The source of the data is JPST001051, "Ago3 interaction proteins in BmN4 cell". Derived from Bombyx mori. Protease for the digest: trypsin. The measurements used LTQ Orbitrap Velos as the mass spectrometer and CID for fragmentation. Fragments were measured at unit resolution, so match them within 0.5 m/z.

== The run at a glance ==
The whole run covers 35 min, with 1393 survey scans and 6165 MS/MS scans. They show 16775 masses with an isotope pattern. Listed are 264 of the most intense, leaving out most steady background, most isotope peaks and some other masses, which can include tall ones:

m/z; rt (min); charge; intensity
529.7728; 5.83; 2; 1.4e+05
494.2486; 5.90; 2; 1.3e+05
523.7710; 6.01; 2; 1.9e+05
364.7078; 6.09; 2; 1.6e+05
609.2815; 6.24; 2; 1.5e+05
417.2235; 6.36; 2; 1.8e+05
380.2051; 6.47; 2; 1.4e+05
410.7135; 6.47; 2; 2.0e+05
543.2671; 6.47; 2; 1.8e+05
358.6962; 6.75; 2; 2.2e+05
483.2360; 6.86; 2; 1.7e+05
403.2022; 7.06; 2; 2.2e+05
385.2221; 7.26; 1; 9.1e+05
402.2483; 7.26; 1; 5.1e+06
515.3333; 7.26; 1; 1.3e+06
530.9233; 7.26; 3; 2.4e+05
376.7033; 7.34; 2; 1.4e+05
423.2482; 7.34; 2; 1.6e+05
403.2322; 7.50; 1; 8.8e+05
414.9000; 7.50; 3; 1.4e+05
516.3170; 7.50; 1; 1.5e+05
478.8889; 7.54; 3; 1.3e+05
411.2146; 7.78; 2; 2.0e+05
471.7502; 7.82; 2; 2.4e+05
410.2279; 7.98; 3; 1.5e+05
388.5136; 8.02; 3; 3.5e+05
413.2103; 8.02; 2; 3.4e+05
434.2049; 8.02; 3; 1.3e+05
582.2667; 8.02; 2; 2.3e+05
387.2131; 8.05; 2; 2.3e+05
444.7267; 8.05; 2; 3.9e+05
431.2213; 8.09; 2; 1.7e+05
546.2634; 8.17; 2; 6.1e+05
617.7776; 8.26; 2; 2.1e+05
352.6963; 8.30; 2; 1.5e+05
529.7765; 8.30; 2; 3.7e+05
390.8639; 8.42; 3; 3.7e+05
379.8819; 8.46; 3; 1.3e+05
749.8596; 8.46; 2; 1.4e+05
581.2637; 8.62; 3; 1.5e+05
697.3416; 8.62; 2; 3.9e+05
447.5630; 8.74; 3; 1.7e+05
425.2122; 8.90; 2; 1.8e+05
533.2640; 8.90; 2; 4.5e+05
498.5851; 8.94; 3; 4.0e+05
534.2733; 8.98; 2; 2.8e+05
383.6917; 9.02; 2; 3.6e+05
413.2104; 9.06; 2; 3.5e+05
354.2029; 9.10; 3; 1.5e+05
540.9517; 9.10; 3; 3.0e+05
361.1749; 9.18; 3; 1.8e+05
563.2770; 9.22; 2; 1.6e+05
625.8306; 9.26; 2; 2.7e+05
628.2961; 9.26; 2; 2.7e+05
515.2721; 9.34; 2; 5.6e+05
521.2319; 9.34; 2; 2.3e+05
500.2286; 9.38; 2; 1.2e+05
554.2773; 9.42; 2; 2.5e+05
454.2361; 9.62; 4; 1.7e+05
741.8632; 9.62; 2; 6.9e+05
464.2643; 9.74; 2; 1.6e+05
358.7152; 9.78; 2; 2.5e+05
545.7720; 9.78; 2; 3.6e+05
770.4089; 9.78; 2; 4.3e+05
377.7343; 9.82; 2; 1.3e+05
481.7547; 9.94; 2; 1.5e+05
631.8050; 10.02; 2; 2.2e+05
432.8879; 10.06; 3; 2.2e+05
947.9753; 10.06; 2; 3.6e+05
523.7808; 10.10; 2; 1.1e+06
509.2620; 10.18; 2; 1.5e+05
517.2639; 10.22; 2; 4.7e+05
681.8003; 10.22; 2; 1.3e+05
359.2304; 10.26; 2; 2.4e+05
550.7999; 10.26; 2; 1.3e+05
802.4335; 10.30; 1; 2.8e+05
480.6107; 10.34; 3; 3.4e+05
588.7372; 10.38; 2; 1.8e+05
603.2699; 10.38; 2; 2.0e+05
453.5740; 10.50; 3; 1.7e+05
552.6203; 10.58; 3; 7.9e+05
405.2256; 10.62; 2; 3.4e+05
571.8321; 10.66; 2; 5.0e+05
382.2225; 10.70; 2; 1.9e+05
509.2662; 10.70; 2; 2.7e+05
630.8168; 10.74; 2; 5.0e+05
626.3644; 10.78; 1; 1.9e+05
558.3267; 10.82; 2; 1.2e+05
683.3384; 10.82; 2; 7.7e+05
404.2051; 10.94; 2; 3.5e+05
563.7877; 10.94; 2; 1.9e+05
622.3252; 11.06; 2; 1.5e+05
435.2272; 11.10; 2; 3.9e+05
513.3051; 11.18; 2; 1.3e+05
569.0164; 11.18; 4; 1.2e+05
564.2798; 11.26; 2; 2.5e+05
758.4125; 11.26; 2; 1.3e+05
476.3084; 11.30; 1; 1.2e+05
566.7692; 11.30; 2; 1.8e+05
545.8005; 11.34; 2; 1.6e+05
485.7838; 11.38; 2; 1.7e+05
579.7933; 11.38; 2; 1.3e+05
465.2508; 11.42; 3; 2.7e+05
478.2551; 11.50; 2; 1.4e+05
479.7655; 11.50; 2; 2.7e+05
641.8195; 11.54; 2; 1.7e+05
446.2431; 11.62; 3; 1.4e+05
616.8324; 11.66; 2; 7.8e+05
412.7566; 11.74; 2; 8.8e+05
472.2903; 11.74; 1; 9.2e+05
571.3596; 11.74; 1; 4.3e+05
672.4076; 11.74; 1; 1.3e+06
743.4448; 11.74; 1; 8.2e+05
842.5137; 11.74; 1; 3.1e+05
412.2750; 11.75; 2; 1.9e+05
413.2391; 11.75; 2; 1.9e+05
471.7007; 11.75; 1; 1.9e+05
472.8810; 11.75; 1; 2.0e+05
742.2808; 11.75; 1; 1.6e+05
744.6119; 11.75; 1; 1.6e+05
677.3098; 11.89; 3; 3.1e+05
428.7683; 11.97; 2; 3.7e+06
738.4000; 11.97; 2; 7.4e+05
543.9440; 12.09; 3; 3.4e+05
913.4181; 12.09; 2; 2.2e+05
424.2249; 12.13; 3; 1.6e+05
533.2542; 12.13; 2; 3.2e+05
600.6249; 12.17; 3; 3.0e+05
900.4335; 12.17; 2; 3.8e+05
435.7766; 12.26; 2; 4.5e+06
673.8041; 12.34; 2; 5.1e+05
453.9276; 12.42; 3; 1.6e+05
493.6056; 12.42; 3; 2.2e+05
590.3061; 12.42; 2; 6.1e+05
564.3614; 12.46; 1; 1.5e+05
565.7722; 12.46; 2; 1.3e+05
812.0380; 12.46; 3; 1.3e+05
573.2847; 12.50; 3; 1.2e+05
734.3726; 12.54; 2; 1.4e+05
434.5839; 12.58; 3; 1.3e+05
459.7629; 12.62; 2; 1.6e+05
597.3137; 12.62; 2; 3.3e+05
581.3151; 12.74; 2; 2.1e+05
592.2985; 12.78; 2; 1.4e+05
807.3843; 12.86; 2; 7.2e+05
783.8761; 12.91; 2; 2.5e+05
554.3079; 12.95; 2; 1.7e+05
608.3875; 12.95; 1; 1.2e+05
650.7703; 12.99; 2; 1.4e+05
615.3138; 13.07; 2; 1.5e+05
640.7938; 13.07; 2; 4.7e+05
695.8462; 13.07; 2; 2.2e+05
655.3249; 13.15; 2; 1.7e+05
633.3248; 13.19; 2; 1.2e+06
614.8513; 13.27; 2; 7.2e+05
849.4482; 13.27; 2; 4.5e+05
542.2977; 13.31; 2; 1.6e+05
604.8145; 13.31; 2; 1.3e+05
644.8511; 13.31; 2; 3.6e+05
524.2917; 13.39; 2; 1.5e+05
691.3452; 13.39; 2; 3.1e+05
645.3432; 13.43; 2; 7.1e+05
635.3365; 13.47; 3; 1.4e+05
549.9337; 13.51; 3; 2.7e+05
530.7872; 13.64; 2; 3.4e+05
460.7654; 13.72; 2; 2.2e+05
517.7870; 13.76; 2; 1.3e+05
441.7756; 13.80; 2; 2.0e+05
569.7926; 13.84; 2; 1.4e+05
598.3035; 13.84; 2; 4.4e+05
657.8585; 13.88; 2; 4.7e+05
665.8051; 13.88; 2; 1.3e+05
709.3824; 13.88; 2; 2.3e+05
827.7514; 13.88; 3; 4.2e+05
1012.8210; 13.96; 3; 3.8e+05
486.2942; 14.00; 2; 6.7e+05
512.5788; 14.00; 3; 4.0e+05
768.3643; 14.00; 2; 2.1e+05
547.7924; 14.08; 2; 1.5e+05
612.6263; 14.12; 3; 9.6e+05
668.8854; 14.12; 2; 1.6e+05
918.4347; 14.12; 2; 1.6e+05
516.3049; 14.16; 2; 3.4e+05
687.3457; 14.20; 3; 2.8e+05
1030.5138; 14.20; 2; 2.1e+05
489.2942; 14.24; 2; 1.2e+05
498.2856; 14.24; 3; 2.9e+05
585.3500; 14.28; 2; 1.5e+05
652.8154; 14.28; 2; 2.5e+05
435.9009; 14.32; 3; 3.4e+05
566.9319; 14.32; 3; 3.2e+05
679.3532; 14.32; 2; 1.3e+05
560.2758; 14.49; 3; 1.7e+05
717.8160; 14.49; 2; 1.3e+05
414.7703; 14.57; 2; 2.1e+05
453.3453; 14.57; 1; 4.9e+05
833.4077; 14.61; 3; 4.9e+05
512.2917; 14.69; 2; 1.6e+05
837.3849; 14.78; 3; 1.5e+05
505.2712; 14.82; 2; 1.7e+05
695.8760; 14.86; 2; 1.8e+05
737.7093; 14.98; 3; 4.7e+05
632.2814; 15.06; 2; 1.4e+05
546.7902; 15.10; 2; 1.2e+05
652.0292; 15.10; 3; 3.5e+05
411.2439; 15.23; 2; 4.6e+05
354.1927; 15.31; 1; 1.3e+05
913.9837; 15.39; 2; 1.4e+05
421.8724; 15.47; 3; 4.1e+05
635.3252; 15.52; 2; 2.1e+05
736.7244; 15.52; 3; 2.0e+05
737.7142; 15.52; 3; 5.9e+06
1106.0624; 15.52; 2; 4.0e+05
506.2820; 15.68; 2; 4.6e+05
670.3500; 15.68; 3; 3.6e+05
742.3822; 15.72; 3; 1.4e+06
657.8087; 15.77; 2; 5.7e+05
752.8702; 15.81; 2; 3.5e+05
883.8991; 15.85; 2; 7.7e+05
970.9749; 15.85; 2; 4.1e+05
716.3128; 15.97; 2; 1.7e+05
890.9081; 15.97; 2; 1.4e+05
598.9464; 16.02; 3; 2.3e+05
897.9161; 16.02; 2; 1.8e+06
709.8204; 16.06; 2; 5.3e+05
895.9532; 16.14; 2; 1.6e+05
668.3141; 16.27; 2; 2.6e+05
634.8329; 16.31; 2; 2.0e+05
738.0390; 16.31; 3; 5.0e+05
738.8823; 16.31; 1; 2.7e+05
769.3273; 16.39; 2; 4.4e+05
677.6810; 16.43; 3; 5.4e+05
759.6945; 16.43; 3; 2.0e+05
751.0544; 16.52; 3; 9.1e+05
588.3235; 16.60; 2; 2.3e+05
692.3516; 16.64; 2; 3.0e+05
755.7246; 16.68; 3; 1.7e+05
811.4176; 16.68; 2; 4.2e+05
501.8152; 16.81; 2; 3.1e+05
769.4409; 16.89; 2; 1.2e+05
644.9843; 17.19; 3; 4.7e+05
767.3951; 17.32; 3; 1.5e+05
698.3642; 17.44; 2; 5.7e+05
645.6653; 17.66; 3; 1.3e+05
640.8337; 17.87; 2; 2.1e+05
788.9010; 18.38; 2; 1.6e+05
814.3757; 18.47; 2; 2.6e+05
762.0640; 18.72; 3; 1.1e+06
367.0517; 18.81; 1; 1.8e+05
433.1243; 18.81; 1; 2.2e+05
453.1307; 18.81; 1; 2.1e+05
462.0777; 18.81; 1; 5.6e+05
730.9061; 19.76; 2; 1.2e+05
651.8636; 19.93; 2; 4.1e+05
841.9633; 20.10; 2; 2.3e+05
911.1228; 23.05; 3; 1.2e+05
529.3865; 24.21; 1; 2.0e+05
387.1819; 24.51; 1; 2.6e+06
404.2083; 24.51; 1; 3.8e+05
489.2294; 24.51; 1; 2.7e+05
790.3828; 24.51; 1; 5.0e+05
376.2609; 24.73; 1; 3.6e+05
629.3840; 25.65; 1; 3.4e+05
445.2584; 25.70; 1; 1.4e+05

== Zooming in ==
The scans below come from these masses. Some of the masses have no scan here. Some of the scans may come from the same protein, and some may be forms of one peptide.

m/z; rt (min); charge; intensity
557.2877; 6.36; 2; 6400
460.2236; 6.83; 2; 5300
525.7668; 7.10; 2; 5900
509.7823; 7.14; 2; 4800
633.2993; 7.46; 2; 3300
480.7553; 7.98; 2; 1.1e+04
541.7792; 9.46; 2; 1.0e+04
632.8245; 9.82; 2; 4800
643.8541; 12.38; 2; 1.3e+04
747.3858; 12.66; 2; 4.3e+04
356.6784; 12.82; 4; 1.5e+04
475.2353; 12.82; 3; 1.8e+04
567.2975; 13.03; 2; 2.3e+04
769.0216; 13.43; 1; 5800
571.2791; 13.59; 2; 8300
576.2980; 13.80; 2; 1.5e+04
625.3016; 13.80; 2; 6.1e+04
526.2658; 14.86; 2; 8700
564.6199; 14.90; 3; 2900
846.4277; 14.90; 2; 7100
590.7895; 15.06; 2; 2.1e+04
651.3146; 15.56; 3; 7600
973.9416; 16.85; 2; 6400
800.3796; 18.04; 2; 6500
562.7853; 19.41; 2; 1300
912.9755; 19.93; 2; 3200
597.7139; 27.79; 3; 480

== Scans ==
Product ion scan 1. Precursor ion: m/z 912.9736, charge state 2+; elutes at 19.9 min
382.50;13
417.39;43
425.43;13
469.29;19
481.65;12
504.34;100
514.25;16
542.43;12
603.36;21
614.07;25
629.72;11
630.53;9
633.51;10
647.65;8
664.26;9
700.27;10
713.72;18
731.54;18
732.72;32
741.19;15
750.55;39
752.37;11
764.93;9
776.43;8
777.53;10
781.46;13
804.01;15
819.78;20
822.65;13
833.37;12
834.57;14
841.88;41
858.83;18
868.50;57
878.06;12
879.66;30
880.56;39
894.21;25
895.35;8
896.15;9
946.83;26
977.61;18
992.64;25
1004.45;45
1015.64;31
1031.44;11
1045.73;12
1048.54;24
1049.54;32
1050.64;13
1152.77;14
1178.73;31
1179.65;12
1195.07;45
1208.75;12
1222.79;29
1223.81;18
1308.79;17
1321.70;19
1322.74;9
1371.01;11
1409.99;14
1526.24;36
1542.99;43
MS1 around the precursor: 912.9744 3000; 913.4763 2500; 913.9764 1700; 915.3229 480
Ranking:
- LAVFSEEGIEFVSIER, firm, 99%
Assignments: 417.39 [y_3]; 504.34 [y_4]; 603.36 [y_5]; 647.65 [b_6]; 750.55 [y_6]; 776.43 [b_7]; 833.37 [b_8]; 879.66 [y_7]; 992.64 [y_8]; 1049.54 [y_9]; 1050.64 [y_9 13C]; 1178.73 [y_10]; 1179.65 [y_10 13C]; 1222.79 [b_11]; 1223.81 [b_11 13C]; 1321.70 [b_12]; 1322.74 [b_12 13C]

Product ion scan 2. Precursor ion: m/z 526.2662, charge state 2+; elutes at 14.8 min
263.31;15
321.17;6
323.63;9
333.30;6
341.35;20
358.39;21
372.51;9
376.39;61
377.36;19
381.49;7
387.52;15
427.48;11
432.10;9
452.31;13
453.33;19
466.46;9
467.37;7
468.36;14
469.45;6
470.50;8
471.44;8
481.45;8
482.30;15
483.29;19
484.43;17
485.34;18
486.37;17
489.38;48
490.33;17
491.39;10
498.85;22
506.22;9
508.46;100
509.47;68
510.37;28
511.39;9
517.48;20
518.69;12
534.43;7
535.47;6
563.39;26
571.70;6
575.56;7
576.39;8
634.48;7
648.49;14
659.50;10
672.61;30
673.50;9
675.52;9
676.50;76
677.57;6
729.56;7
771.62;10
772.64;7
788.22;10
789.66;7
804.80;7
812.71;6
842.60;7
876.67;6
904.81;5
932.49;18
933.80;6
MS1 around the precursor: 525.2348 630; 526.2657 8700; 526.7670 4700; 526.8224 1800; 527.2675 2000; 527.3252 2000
Ranking: not identified

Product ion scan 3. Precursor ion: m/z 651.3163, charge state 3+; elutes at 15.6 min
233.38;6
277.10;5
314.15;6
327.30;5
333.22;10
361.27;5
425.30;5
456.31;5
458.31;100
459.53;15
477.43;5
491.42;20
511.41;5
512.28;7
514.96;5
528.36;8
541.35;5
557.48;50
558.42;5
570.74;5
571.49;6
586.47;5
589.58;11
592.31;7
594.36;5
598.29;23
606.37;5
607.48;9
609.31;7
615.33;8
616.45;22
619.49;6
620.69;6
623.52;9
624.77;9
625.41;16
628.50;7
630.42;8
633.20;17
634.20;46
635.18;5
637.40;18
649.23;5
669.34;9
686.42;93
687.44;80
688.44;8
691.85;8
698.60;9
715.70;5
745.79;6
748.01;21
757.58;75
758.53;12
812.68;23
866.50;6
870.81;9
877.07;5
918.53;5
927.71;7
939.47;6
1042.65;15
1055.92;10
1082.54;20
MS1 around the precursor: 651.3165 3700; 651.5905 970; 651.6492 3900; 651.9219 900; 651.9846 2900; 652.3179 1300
Ranking:
- EQHLESGGDELAEVPWR, good, 90%
Assignments: 361.27 [y_2]; 458.31 [y_3]; 477.43 [b_9²⁺]; 491.42 [y_8-H2O²⁺ or b_4-NH3]; 557.48 [y_4]; 558.42 [y_4 13C]; 586.47 [y_10²⁺]; 589.58 [b_11-H2O²⁺]; 598.29 [b_11²⁺]; 624.77 [b_12-H2O²⁺]; 634.20 [b_12²⁺]; 637.40 [b_5]; 669.34 [y_5-NH3]; 686.42 [y_5]; 698.60 [b_13²⁺]; 748.01 [b_14²⁺]; 757.58 [y_6]; 758.53 [y_6 13C]; 1082.54 [b_10]

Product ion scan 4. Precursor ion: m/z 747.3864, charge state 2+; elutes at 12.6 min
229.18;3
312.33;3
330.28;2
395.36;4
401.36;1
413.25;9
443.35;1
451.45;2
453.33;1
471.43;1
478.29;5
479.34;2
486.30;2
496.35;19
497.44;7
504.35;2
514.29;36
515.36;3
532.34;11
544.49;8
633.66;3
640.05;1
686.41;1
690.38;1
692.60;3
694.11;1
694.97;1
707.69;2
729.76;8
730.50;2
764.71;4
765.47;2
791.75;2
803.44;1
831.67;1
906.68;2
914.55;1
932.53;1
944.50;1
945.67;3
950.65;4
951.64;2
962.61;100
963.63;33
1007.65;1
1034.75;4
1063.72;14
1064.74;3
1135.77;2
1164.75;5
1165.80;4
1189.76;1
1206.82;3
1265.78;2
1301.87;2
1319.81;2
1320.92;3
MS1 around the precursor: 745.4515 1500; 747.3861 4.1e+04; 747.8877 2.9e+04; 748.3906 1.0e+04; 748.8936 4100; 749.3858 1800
Ranking:
- DLTTTPTGYGQALR, firm, 99%
Assignments: 229.18 [b_2]; 312.33 [b_3-H2O]; 330.28 [b_3]; 413.25 [b_4-H2O]; 504.35 [a_5]; 514.29 [b_5-H2O]; 532.34 [b_5]; 544.49 [y_5]; 633.66 [y_12²⁺]; 707.69 [y_6]; 730.50 [b_7]; 932.53 [b_9-H2O]; 945.67 [y_9-NH3]; 950.65 [b_9]; 951.64 [b_9 13C]; 962.61 [y_9]; 963.63 [y_9 13C]; 1007.65 [b_10]; 1063.72 [y_10]; 1064.74 [y_10 13C]; 1164.75 [y_11]; 1165.80 [y_11 13C]; 1206.82 [b_12]; 1319.81 [b_13]

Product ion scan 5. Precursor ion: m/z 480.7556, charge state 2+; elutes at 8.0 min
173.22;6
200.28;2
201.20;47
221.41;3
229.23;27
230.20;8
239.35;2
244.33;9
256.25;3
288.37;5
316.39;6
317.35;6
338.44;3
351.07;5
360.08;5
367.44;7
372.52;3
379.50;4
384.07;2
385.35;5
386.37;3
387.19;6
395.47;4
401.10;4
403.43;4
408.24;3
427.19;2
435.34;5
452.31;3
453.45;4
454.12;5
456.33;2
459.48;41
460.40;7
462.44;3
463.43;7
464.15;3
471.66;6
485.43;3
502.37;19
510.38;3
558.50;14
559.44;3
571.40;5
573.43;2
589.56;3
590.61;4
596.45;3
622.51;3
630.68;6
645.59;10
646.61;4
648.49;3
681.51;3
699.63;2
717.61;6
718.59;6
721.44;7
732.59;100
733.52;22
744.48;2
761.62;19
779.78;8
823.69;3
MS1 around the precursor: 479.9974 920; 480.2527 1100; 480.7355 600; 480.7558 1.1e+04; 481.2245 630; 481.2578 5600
Ranking:
- DISSVSQPK, firm, 99%
Assignments: 201.20 [a_2]; 229.23 [b_2]; 244.33 [y_2]; 288.37 [a_3]; 316.39 [b_3]; 372.52 [y_3]; 385.35 [b_4-H2O]; 403.43 [b_4]; 459.48 [y_4]; 460.40 [y_4 13C]; 502.37 [b_5]; 558.50 [y_5]; 559.44 [y_5 13C]; 571.40 [b_6-H2O]; 589.56 [b_6]; 645.59 [y_6]; 646.61 [y_6 13C]; 717.61 [b_7]; 732.59 [y_7]; 733.52 [y_7 13C]

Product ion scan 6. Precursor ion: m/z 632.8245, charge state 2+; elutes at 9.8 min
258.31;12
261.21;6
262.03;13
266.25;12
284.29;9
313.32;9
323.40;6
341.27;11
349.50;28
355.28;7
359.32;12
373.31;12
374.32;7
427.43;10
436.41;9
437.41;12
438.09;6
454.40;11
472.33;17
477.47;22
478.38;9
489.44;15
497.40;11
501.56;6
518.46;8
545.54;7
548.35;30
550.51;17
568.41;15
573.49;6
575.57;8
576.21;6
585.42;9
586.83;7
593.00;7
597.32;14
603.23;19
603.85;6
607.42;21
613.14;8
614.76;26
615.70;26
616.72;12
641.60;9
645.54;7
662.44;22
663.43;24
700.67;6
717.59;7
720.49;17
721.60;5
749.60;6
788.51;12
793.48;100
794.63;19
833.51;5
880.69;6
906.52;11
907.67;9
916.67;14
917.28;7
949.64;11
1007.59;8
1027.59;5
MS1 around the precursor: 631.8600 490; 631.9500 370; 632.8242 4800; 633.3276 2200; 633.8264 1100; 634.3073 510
Ranking:
- VASTLMNAQSSR, firm, 99%
Assignments: 258.31 [b_3]; 262.03 [y_2]; 341.27 [b_4-H2O]; 349.50 [y_3]; 359.32 [b_4]; 454.40 [b_5-H2O]; 472.33 [b_5]; 477.47 [y_4]; 478.38 [y_4 13C]; 548.35 [y_5]; 585.42 [b_6-H2O]; 603.23 [b_6]; 645.54 [y_6-NH3]; 662.44 [y_6]; 717.59 [b_7]; 788.51 [b_8]; 793.48 [y_7]; 794.63 [y_7 13C]; 906.52 [y_8]; 916.67 [b_9]; 1007.59 [y_9]

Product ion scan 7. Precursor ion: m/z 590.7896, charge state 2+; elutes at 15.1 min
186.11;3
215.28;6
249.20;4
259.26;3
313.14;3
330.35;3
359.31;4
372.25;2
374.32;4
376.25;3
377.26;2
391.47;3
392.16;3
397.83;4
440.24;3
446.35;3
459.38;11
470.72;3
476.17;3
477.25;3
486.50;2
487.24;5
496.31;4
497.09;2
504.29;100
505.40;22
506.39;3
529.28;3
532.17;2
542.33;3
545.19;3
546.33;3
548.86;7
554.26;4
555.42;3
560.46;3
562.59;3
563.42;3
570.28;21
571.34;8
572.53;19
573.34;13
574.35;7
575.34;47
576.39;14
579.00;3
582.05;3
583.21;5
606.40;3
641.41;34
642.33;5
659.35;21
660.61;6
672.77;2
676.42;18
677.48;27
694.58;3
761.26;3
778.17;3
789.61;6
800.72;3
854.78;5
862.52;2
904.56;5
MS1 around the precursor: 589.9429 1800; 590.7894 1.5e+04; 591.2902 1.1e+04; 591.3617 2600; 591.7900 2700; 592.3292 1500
Ranking:
- EFDLTAPMTR, firm, 99%
Assignments: 249.20 [a_2]; 374.32 [b_3-H2O]; 392.16 [b_3]; 504.29 [y_4]; 575.34 [y_5]; 576.39 [y_5 13C]; 606.40 [b_5]; 659.35 [b_6-H2O or y_6-NH3]; 676.42 [y_6]; 677.48 [b_6]; 789.61 [y_7]; 904.56 [y_8]

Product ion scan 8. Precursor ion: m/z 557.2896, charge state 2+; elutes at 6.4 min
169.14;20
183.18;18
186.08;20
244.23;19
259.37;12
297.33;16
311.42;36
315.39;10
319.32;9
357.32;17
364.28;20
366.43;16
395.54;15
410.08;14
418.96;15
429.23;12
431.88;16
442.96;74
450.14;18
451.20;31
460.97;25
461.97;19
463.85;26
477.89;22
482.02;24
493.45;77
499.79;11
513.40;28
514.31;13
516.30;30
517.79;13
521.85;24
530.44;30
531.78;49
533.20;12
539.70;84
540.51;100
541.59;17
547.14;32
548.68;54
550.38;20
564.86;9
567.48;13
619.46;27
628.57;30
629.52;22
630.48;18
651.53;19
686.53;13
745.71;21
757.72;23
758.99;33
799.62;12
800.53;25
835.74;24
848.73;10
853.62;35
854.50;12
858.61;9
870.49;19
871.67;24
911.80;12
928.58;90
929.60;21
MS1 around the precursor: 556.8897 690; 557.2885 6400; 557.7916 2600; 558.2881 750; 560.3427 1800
Ranking:
- GQGNQVTNAPK, firm, 99%
Assignments: 169.14 [b_2-NH3]; 186.08 [b_2]; 244.23 [y_2]; 297.33 [y_3-H2O]; 315.39 [y_3]; 357.32 [b_4]; 429.23 [y_4]; 513.40 [y_5-NH3]; 530.44 [y_5]; 548.68 [prec-H2O²⁺]; 567.48 [b_6-NH3]; 757.72 [y_7]; 799.62 [b_8]; 870.49 [b_9]; 871.67 [y_8]; 928.58 [y_9]; 929.60 [y_9 13C]

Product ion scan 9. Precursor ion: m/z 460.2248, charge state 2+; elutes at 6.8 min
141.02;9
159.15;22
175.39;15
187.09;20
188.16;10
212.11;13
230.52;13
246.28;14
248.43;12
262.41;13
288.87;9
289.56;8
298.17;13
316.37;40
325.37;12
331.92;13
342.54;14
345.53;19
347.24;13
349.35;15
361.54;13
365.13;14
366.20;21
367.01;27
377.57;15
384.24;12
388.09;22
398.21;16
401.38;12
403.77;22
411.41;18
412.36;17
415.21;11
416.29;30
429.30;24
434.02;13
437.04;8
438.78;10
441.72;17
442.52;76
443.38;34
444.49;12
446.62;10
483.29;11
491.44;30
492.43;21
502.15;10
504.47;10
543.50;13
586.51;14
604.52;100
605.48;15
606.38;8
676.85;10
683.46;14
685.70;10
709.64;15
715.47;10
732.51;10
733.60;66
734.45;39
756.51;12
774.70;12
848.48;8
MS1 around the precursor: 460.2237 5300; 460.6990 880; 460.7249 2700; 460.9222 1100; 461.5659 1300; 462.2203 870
Ranking:
- DAELNETK, good, 95%
Assignments: 159.15 [a_2]; 187.09 [b_2]; 248.43 [y_2]; 298.17 [b_3-H2O]; 316.37 [b_3]; 377.57 [y_3]; 411.41 [b_4-H2O]; 429.30 [b_4]; 491.44 [y_4]; 543.50 [b_5]; 604.52 [y_5]; 605.48 [y_5 13C]; 733.60 [y_6]; 734.45 [y_6 13C]; 756.51 [b_7-NH3]

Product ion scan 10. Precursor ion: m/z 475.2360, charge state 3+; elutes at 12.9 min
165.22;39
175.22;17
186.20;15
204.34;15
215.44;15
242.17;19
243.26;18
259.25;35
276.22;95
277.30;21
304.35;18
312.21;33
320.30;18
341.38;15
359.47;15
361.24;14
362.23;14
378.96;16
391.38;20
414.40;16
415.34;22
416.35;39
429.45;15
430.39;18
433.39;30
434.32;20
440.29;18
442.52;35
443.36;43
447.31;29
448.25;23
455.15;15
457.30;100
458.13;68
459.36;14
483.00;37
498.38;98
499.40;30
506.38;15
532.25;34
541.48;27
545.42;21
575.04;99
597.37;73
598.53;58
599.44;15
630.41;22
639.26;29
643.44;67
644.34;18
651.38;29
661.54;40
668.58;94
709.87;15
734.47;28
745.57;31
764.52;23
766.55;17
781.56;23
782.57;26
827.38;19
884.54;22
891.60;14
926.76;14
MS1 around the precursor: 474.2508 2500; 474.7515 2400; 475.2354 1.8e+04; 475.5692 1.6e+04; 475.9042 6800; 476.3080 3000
Ranking:
- FQDDHLAVWHR, firm, 99%
Assignments: 175.22 [y_1]; 276.22 [b_2]; 312.21 [y_2]; 378.96 [b_6²⁺]; 391.38 [y_6²⁺ or b_3]; 414.40 [b_7²⁺]; 498.38 [y_3]; 499.40 [y_3 13C]; 506.38 [b_4]; 575.04 [y_9²⁺]; 597.37 [y_4]; 639.26 [y_10²⁺]; 643.44 [b_5]; 644.34 [b_5 13C]; 668.58 [y_5]; 781.56 [y_6]; 827.38 [b_7]

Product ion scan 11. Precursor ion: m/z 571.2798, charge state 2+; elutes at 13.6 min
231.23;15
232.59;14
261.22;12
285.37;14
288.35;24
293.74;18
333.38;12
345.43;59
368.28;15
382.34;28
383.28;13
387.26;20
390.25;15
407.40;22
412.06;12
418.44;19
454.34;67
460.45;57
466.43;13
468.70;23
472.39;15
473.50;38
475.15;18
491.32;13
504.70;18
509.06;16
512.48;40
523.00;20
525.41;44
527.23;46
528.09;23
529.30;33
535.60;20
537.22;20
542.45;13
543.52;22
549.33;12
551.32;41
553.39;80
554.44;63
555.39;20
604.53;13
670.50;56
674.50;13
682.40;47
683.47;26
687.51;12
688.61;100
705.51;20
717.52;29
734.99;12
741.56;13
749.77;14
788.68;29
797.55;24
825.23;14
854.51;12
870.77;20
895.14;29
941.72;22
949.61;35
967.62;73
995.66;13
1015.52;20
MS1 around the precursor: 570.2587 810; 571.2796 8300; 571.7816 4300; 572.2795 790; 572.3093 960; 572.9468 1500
Ranking: unknown

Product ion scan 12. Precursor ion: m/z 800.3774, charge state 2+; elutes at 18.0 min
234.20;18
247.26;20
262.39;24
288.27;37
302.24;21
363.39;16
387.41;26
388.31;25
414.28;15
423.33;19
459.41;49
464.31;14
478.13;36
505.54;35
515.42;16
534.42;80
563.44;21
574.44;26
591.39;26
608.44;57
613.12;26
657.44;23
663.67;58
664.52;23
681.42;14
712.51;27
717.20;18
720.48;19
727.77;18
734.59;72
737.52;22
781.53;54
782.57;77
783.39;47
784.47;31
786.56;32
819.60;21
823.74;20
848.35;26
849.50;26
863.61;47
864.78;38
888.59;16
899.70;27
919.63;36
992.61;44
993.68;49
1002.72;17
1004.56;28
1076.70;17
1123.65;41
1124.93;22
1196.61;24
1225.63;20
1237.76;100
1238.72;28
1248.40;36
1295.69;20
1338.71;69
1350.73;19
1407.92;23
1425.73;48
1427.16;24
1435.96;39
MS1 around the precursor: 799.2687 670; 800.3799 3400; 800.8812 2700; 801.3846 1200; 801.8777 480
Ranking:
- NFTNMEEAEFVLR, firm, 99%
Assignments: 234.20 [a_2]; 288.27 [y_2]; 363.39 [b_3]; 387.41 [y_3]; 423.33 [y_7-H2O²⁺]; 534.42 [y_4]; 591.39 [b_5-NH3]; 608.44 [b_5]; 663.67 [y_5]; 664.52 [y_5 13C]; 734.59 [y_6]; 737.52 [b_6]; 848.35 [b_7-H2O]; 849.50 [b_7-NH3]; 863.61 [y_7]; 992.61 [y_8]; 1123.65 [y_9]; 1196.61 [b_10-NH3]; 1237.76 [y_10]; 1238.72 [y_10 13C]; 1295.69 [b_11-NH3]; 1338.71 [y_11]; 1425.73 [b_12]

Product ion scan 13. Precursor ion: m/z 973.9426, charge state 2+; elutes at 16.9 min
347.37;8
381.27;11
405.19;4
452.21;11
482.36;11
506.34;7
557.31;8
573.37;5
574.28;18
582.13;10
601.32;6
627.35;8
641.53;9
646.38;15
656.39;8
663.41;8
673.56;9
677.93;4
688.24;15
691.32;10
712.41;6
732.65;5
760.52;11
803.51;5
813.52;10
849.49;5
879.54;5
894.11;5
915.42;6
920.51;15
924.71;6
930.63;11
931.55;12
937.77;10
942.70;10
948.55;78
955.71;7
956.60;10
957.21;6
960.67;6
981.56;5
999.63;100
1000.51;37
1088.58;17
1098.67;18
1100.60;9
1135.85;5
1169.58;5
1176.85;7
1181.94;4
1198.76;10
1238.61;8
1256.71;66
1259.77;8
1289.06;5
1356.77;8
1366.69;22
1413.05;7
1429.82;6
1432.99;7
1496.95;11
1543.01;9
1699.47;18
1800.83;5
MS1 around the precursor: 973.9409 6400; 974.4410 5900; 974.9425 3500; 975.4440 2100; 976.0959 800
Ranking:
- EFEEGVSAVGTEMEAFSK, firm, 99%
Assignments: 381.27 [y_3]; 452.21 [y_4]; 574.28 [b_5-H2O]; 663.41 [a_6]; 691.32 [b_6]; 712.41 [y_6]; 760.52 [b_7-H2O]; 849.49 [b_8]; 920.51 [a_9]; 930.63 [b_9-H2O]; 931.55 [b_9-NH3]; 942.70 [y_8]; 948.55 [b_9]; 981.56 [y_9-H2O]; 999.63 [y_9]; 1000.51 [y_9 13C]; 1088.58 [b_11-H2O]; 1098.67 [y_10]; 1169.58 [y_11]; 1238.61 [y_12-H2O]; 1256.71 [y_12]; 1366.69 [b_13]; 1800.83 [b_17]

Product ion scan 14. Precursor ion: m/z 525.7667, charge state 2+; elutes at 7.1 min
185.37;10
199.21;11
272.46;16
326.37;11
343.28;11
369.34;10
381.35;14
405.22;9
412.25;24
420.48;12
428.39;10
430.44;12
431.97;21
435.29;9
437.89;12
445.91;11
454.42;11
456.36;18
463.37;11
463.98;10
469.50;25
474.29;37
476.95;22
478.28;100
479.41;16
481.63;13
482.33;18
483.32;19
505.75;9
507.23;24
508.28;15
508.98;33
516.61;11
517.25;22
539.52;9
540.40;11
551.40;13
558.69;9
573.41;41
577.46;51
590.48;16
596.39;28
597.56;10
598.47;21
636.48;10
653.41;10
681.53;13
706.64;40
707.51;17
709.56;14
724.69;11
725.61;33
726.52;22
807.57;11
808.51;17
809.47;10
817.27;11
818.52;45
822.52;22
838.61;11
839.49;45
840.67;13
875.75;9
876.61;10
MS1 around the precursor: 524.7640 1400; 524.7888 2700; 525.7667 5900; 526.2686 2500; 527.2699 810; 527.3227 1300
Ranking:
- DTQEVPHPK, firm, 98%
Assignments: 199.21 [b_2-H2O]; 381.35 [y_3]; 456.36 [b_4-H2O]; 474.29 [b_4]; 478.28 [y_4]; 479.41 [y_4 13C]; 573.41 [b_5]; 577.46 [y_5]; 653.41 [b_6-NH3]; 706.64 [y_6]; 707.51 [y_6 13C]; 807.57 [b_7]

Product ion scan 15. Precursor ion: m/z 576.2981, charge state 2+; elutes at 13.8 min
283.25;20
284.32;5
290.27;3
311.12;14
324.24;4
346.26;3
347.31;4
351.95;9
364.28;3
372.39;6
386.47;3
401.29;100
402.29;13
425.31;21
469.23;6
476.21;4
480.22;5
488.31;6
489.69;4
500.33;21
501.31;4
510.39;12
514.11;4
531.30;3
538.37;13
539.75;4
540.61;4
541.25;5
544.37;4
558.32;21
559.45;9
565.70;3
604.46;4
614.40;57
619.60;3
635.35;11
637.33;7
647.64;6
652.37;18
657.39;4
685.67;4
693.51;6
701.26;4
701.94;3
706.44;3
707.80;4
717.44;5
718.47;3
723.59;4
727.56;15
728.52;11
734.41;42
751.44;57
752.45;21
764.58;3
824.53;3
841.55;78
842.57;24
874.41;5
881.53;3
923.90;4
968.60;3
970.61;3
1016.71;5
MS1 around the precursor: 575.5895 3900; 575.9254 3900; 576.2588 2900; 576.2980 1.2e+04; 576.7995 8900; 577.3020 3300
Ranking:
- FYNLNVPER, firm, 99%
Assignments: 283.25 [a_2]; 311.12 [b_2]; 364.28 [y_6²⁺]; 401.29 [y_3]; 402.29 [y_3 13C]; 425.31 [b_3]; 500.33 [y_4]; 501.31 [y_4 13C]; 510.39 [a_4]; 538.37 [b_4]; 614.40 [y_5]; 635.35 [b_5-NH3]; 652.37 [b_5]; 727.56 [y_6]; 734.41 [b_6-NH3]; 751.44 [b_6]; 752.45 [b_6 13C]; 824.53 [y_7-NH3]; 841.55 [y_7]; 842.57 [y_7 13C]

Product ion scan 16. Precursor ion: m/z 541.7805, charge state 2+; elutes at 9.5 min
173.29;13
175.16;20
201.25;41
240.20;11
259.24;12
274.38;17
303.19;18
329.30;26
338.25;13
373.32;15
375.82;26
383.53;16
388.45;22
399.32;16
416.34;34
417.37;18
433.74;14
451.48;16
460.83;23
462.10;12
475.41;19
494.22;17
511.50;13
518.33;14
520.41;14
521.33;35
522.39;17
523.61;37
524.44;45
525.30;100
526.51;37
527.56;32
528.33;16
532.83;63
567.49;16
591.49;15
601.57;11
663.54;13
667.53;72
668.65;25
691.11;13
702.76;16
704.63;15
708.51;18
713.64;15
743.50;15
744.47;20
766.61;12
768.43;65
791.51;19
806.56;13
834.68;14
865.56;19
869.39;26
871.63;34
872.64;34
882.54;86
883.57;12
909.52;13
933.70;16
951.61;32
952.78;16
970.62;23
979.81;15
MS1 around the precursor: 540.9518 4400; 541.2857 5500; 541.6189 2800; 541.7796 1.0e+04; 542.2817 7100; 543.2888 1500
Ranking:
- ISNTEYTVR, firm, 98%
Assignments: 173.29 [a_2]; 175.16 [y_1]; 201.25 [b_2]; 274.38 [y_2]; 399.32 [b_4-NH3]; 416.34 [b_4]; 520.41 [y_4-H2O]; 532.83 [prec-H2O²⁺]; 667.53 [y_5]; 668.65 [y_5 13C]; 708.51 [b_6]; 768.43 [y_6]; 791.51 [b_7-H2O]; 882.54 [y_7]; 883.57 [y_7 13C]

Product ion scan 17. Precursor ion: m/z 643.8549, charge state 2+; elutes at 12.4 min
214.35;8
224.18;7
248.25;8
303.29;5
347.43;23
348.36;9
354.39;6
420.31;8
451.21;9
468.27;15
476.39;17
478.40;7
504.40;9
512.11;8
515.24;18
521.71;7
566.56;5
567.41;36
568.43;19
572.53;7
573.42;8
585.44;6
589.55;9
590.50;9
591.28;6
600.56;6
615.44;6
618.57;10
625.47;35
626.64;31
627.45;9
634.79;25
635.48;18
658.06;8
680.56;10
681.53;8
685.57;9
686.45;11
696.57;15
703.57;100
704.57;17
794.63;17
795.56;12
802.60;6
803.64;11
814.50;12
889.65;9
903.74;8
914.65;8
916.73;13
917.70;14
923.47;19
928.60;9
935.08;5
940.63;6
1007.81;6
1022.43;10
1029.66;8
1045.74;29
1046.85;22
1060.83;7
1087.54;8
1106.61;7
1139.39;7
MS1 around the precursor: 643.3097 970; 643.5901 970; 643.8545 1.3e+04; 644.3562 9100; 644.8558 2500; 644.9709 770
Ranking:
- QLENVNLEVTK, firm, 99%
Assignments: 214.35 [a_2]; 224.18 [b_2-H2O]; 248.25 [y_2]; 347.43 [y_3]; 354.39 [b_3-NH3]; 468.27 [b_4-NH3]; 476.39 [y_4]; 566.56 [b_5-H2O]; 567.41 [b_5-NH3]; 572.53 [y_5-NH3]; 589.55 [y_5]; 680.56 [b_6-H2O]; 685.57 [y_6-H2O]; 703.57 [y_6]; 704.57 [y_6 13C]; 794.63 [b_7-NH3]; 802.60 [y_7]; 916.73 [y_8]; 940.63 [b_8]; 1045.74 [y_9]; 1046.85 [y_9 13C]

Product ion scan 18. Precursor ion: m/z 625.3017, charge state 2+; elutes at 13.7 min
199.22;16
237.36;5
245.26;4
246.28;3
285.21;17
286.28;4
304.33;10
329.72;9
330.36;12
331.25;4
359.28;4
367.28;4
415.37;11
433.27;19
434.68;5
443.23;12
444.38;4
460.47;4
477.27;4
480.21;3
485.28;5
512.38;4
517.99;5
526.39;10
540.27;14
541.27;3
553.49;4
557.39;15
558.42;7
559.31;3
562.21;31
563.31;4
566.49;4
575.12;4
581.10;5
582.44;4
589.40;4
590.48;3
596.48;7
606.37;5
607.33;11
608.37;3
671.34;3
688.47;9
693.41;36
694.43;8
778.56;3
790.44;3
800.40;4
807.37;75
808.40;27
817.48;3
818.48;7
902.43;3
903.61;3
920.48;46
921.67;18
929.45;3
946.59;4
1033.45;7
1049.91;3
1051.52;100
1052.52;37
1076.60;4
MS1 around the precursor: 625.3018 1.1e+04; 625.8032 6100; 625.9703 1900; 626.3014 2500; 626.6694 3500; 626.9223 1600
Ranking: unidentified

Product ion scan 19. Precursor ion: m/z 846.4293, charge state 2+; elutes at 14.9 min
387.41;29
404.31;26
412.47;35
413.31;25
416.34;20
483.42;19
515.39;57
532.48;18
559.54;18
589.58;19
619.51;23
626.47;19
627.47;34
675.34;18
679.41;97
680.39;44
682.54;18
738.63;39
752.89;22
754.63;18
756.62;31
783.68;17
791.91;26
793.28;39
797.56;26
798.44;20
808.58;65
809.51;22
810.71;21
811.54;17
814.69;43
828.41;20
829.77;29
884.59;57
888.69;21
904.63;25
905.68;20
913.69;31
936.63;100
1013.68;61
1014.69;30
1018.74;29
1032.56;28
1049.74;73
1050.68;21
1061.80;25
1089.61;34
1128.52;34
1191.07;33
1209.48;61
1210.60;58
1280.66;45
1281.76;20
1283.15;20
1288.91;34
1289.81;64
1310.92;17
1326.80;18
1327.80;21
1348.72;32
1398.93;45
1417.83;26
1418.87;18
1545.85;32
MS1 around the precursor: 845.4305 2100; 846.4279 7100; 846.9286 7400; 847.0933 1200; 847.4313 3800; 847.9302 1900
Ranking:
- LAVQAC[+57.0215]LQEFQQEK, firm, 99%
Assignments: 387.41 [y_3-NH3]; 404.31 [y_3]; 412.47 [b_4]; 483.42 [b_5]; 532.48 [y_4]; 626.47 [b_6-NH3]; 679.41 [y_5]; 680.39 [y_5 13C]; 754.63 [y_12²⁺]; 756.62 [b_7]; 808.58 [y_6]; 809.51 [y_6 13C]; 884.59 [b_8]; 936.63 [y_7]; 1013.68 [b_9]; 1014.69 [b_9 13C]; 1049.74 [y_8]; 1050.68 [y_8 13C]; 1280.66 [y_10]; 1281.76 [y_10 13C]; 1288.91 [b_11]; 1545.85 [b_13]

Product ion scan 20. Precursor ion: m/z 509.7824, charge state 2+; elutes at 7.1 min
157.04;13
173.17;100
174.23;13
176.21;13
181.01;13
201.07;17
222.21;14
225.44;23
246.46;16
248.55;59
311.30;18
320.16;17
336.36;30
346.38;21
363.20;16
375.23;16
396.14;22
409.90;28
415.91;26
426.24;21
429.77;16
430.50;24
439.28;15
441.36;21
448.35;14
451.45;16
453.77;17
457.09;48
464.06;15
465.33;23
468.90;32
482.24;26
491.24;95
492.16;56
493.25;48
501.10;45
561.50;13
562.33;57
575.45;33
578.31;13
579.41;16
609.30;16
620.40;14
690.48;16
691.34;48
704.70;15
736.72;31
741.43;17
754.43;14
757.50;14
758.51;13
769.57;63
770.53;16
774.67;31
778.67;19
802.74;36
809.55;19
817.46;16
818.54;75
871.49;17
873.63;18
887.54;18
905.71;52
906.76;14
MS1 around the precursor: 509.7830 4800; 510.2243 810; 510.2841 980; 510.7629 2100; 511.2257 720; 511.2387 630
Ranking:
- ISQQNSITK, good, 85%
Assignments: 173.17 [a_2]; 201.07 [b_2]; 248.55 [y_2]; 311.30 [b_3-H2O]; 409.90 [y_7²⁺]; 439.28 [b_4-H2O]; 448.35 [y_4]; 501.10 [prec-H2O²⁺]; 562.33 [y_5]; 690.48 [y_6]; 754.43 [b_7-NH3]; 818.54 [y_7]; 887.54 [y_8-H2O]; 905.71 [y_8]; 906.76 [y_8 13C]

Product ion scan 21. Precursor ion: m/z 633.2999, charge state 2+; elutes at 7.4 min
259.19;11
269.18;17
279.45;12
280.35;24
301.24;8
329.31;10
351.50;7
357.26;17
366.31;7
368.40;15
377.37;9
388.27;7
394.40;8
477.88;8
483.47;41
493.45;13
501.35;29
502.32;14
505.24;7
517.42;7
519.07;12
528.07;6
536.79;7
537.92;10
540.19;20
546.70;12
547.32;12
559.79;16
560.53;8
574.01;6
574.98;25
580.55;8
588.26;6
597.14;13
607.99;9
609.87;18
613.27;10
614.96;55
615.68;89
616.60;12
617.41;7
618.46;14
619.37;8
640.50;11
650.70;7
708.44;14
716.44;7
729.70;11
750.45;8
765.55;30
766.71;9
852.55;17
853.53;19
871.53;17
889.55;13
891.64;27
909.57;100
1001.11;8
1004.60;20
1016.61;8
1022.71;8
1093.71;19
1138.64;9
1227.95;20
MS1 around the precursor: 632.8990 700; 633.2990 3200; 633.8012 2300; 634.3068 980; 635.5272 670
Ranking:
- ATALGSGDTDTEK, firm, 99%
Assignments: 329.31 [a_4]; 357.26 [b_4]; 377.37 [y_3]; 483.47 [b_6-H2O]; 501.35 [b_6]; 547.32 [y_11²⁺]; 708.44 [y_6]; 765.55 [y_7]; 766.71 [y_7 13C]; 852.55 [y_8]; 871.53 [b_10-H2O]; 889.55 [b_10]; 909.57 [y_9]; 1004.60 [y_10-H2O]; 1022.71 [y_10]; 1093.71 [y_11]

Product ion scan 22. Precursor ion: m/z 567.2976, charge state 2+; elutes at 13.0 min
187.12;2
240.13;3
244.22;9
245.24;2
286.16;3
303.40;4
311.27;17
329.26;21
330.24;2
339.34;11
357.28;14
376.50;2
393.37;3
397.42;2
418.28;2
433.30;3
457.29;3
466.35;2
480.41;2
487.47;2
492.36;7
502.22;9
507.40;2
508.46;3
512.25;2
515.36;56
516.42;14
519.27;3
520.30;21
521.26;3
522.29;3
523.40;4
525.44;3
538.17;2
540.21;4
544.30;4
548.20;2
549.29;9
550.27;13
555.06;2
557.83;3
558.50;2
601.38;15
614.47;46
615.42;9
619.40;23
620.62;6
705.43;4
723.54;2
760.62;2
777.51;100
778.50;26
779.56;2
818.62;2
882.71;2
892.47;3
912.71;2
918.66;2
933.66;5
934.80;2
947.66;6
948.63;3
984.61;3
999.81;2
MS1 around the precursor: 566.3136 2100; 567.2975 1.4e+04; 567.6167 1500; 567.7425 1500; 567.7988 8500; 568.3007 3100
Ranking:
- ADGLYVPDGVK, firm, 99%
Assignments: 187.12 [b_2]; 244.22 [b_3]; 303.40 [y_3]; 329.26 [a_4]; 339.34 [b_4-H2O]; 357.28 [b_4]; 418.28 [y_4]; 492.36 [a_5]; 502.22 [b_5-H2O]; 515.36 [y_5]; 516.42 [y_5 13C]; 520.30 [b_5]; 521.26 [b_5 13C]; 601.38 [b_6-H2O]; 614.47 [y_6]; 615.42 [y_6 13C]; 619.40 [b_6]; 777.51 [y_7]; 778.50 [y_7 13C]; 947.66 [y_9]; 948.63 [y_9 13C]

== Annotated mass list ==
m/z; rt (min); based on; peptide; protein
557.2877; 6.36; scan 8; GQGNQVTNAPK; YTH domain-containing protein (A0A8R2AJJ2)
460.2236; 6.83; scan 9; DAELNETK; Kinesin motor domain-containing protein (A0A8R2LWA4)
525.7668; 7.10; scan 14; DTQEVPHPK; YTH domain-containing protein (A0A8R2AJJ2)
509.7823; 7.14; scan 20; ISQQNSITK; Kinesin motor domain-containing protein (A0A8R2LWA4)
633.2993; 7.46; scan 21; ATALGSGDTDTEK; TROVE domain-containing protein (A0A8R1WIG7)
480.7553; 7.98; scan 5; DISSVSQPK; YTH domain-containing protein (A0A8R2AJJ2)
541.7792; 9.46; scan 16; ISNTEYTVR; Kinesin motor domain-containing protein (A0A8R2LWA4)
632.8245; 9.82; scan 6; VASTLMNAQSSR; Kinesin motor domain-containing protein (A0A8R2LWA4)
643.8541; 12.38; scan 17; QLENVNLEVTK; Kinesin motor domain-containing protein (A0A8R2LWA4)
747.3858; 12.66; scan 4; DLTTTPTGYGQALR; eIF-4F 25 kDa subunit (A1YVX3)
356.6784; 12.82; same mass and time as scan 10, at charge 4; FQDDHLAVWHR; eIF-4F 25 kDa subunit (A1YVX3)
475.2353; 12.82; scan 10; FQDDHLAVWHR; eIF-4F 25 kDa subunit (A1YVX3)
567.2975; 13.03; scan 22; ADGLYVPDGVK; YTH domain-containing protein (A0A8R2AJJ2)
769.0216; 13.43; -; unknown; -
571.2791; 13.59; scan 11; unknown; -
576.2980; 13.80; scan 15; FYNLNVPER; eIF-4F 25 kDa subunit (A1YVX3)
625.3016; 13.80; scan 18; unknown; -
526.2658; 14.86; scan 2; unknown; -
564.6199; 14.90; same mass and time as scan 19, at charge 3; LAVQAC[+57.0215]LQEFQQEK; Kinesin motor domain-containing protein (A0A8R2LWA4)
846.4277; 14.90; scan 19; LAVQAC[+57.0215]LQEFQQEK; Kinesin motor domain-containing protein (A0A8R2LWA4)
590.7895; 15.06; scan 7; EFDLTAPMTR; YTH domain-containing protein (A0A8R2AJJ2)
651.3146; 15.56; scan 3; EQHLESGGDELAEVPWR; YTH domain-containing protein (A0A8R2AJJ2)
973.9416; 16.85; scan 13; EFEEGVSAVGTEMEAFSK; Kinesin motor domain-containing protein (A0A8R2LWA4)
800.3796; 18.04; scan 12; NFTNMEEAEFVLR; TROVE domain-containing protein (A0A8R1WIG7)
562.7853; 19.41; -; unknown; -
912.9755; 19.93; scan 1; LAVFSEEGIEFVSIER; TROVE domain-containing protein (A0A8R1WIG7)
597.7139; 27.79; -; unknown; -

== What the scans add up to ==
- Scans 1, 12 and 21: 3 peptides of TROVE domain-containing protein (A0A8R1WIG7). These scans cover residues 428-440 and 478-506 of its 635 residues.
- Scans 3, 5, 7, 8, 14 and 22: 6 peptides of YTH domain-containing protein (A0A8R2AJJ2). These scans cover residues 12-39, 152-162, 188-196, 360-369 and 487-495 of its 652 residues.
- Scans 4, 10 and 15: 3 peptides of eIF-4F 25 kDa subunit (100037428, A1YVX3). These scans cover residues 9-17, 69-82 and 174-184 of its 239 residues.
- Scans 6, 9, 13, 16, 17, 19 and 20: 7 peptides of Kinesin motor domain-containing protein (A0A8R2LWA4). These scans cover residues 49-57, 141-149, 214-225, 446-453, 524-534, 717-730 and 848-865 of its 1132 residues.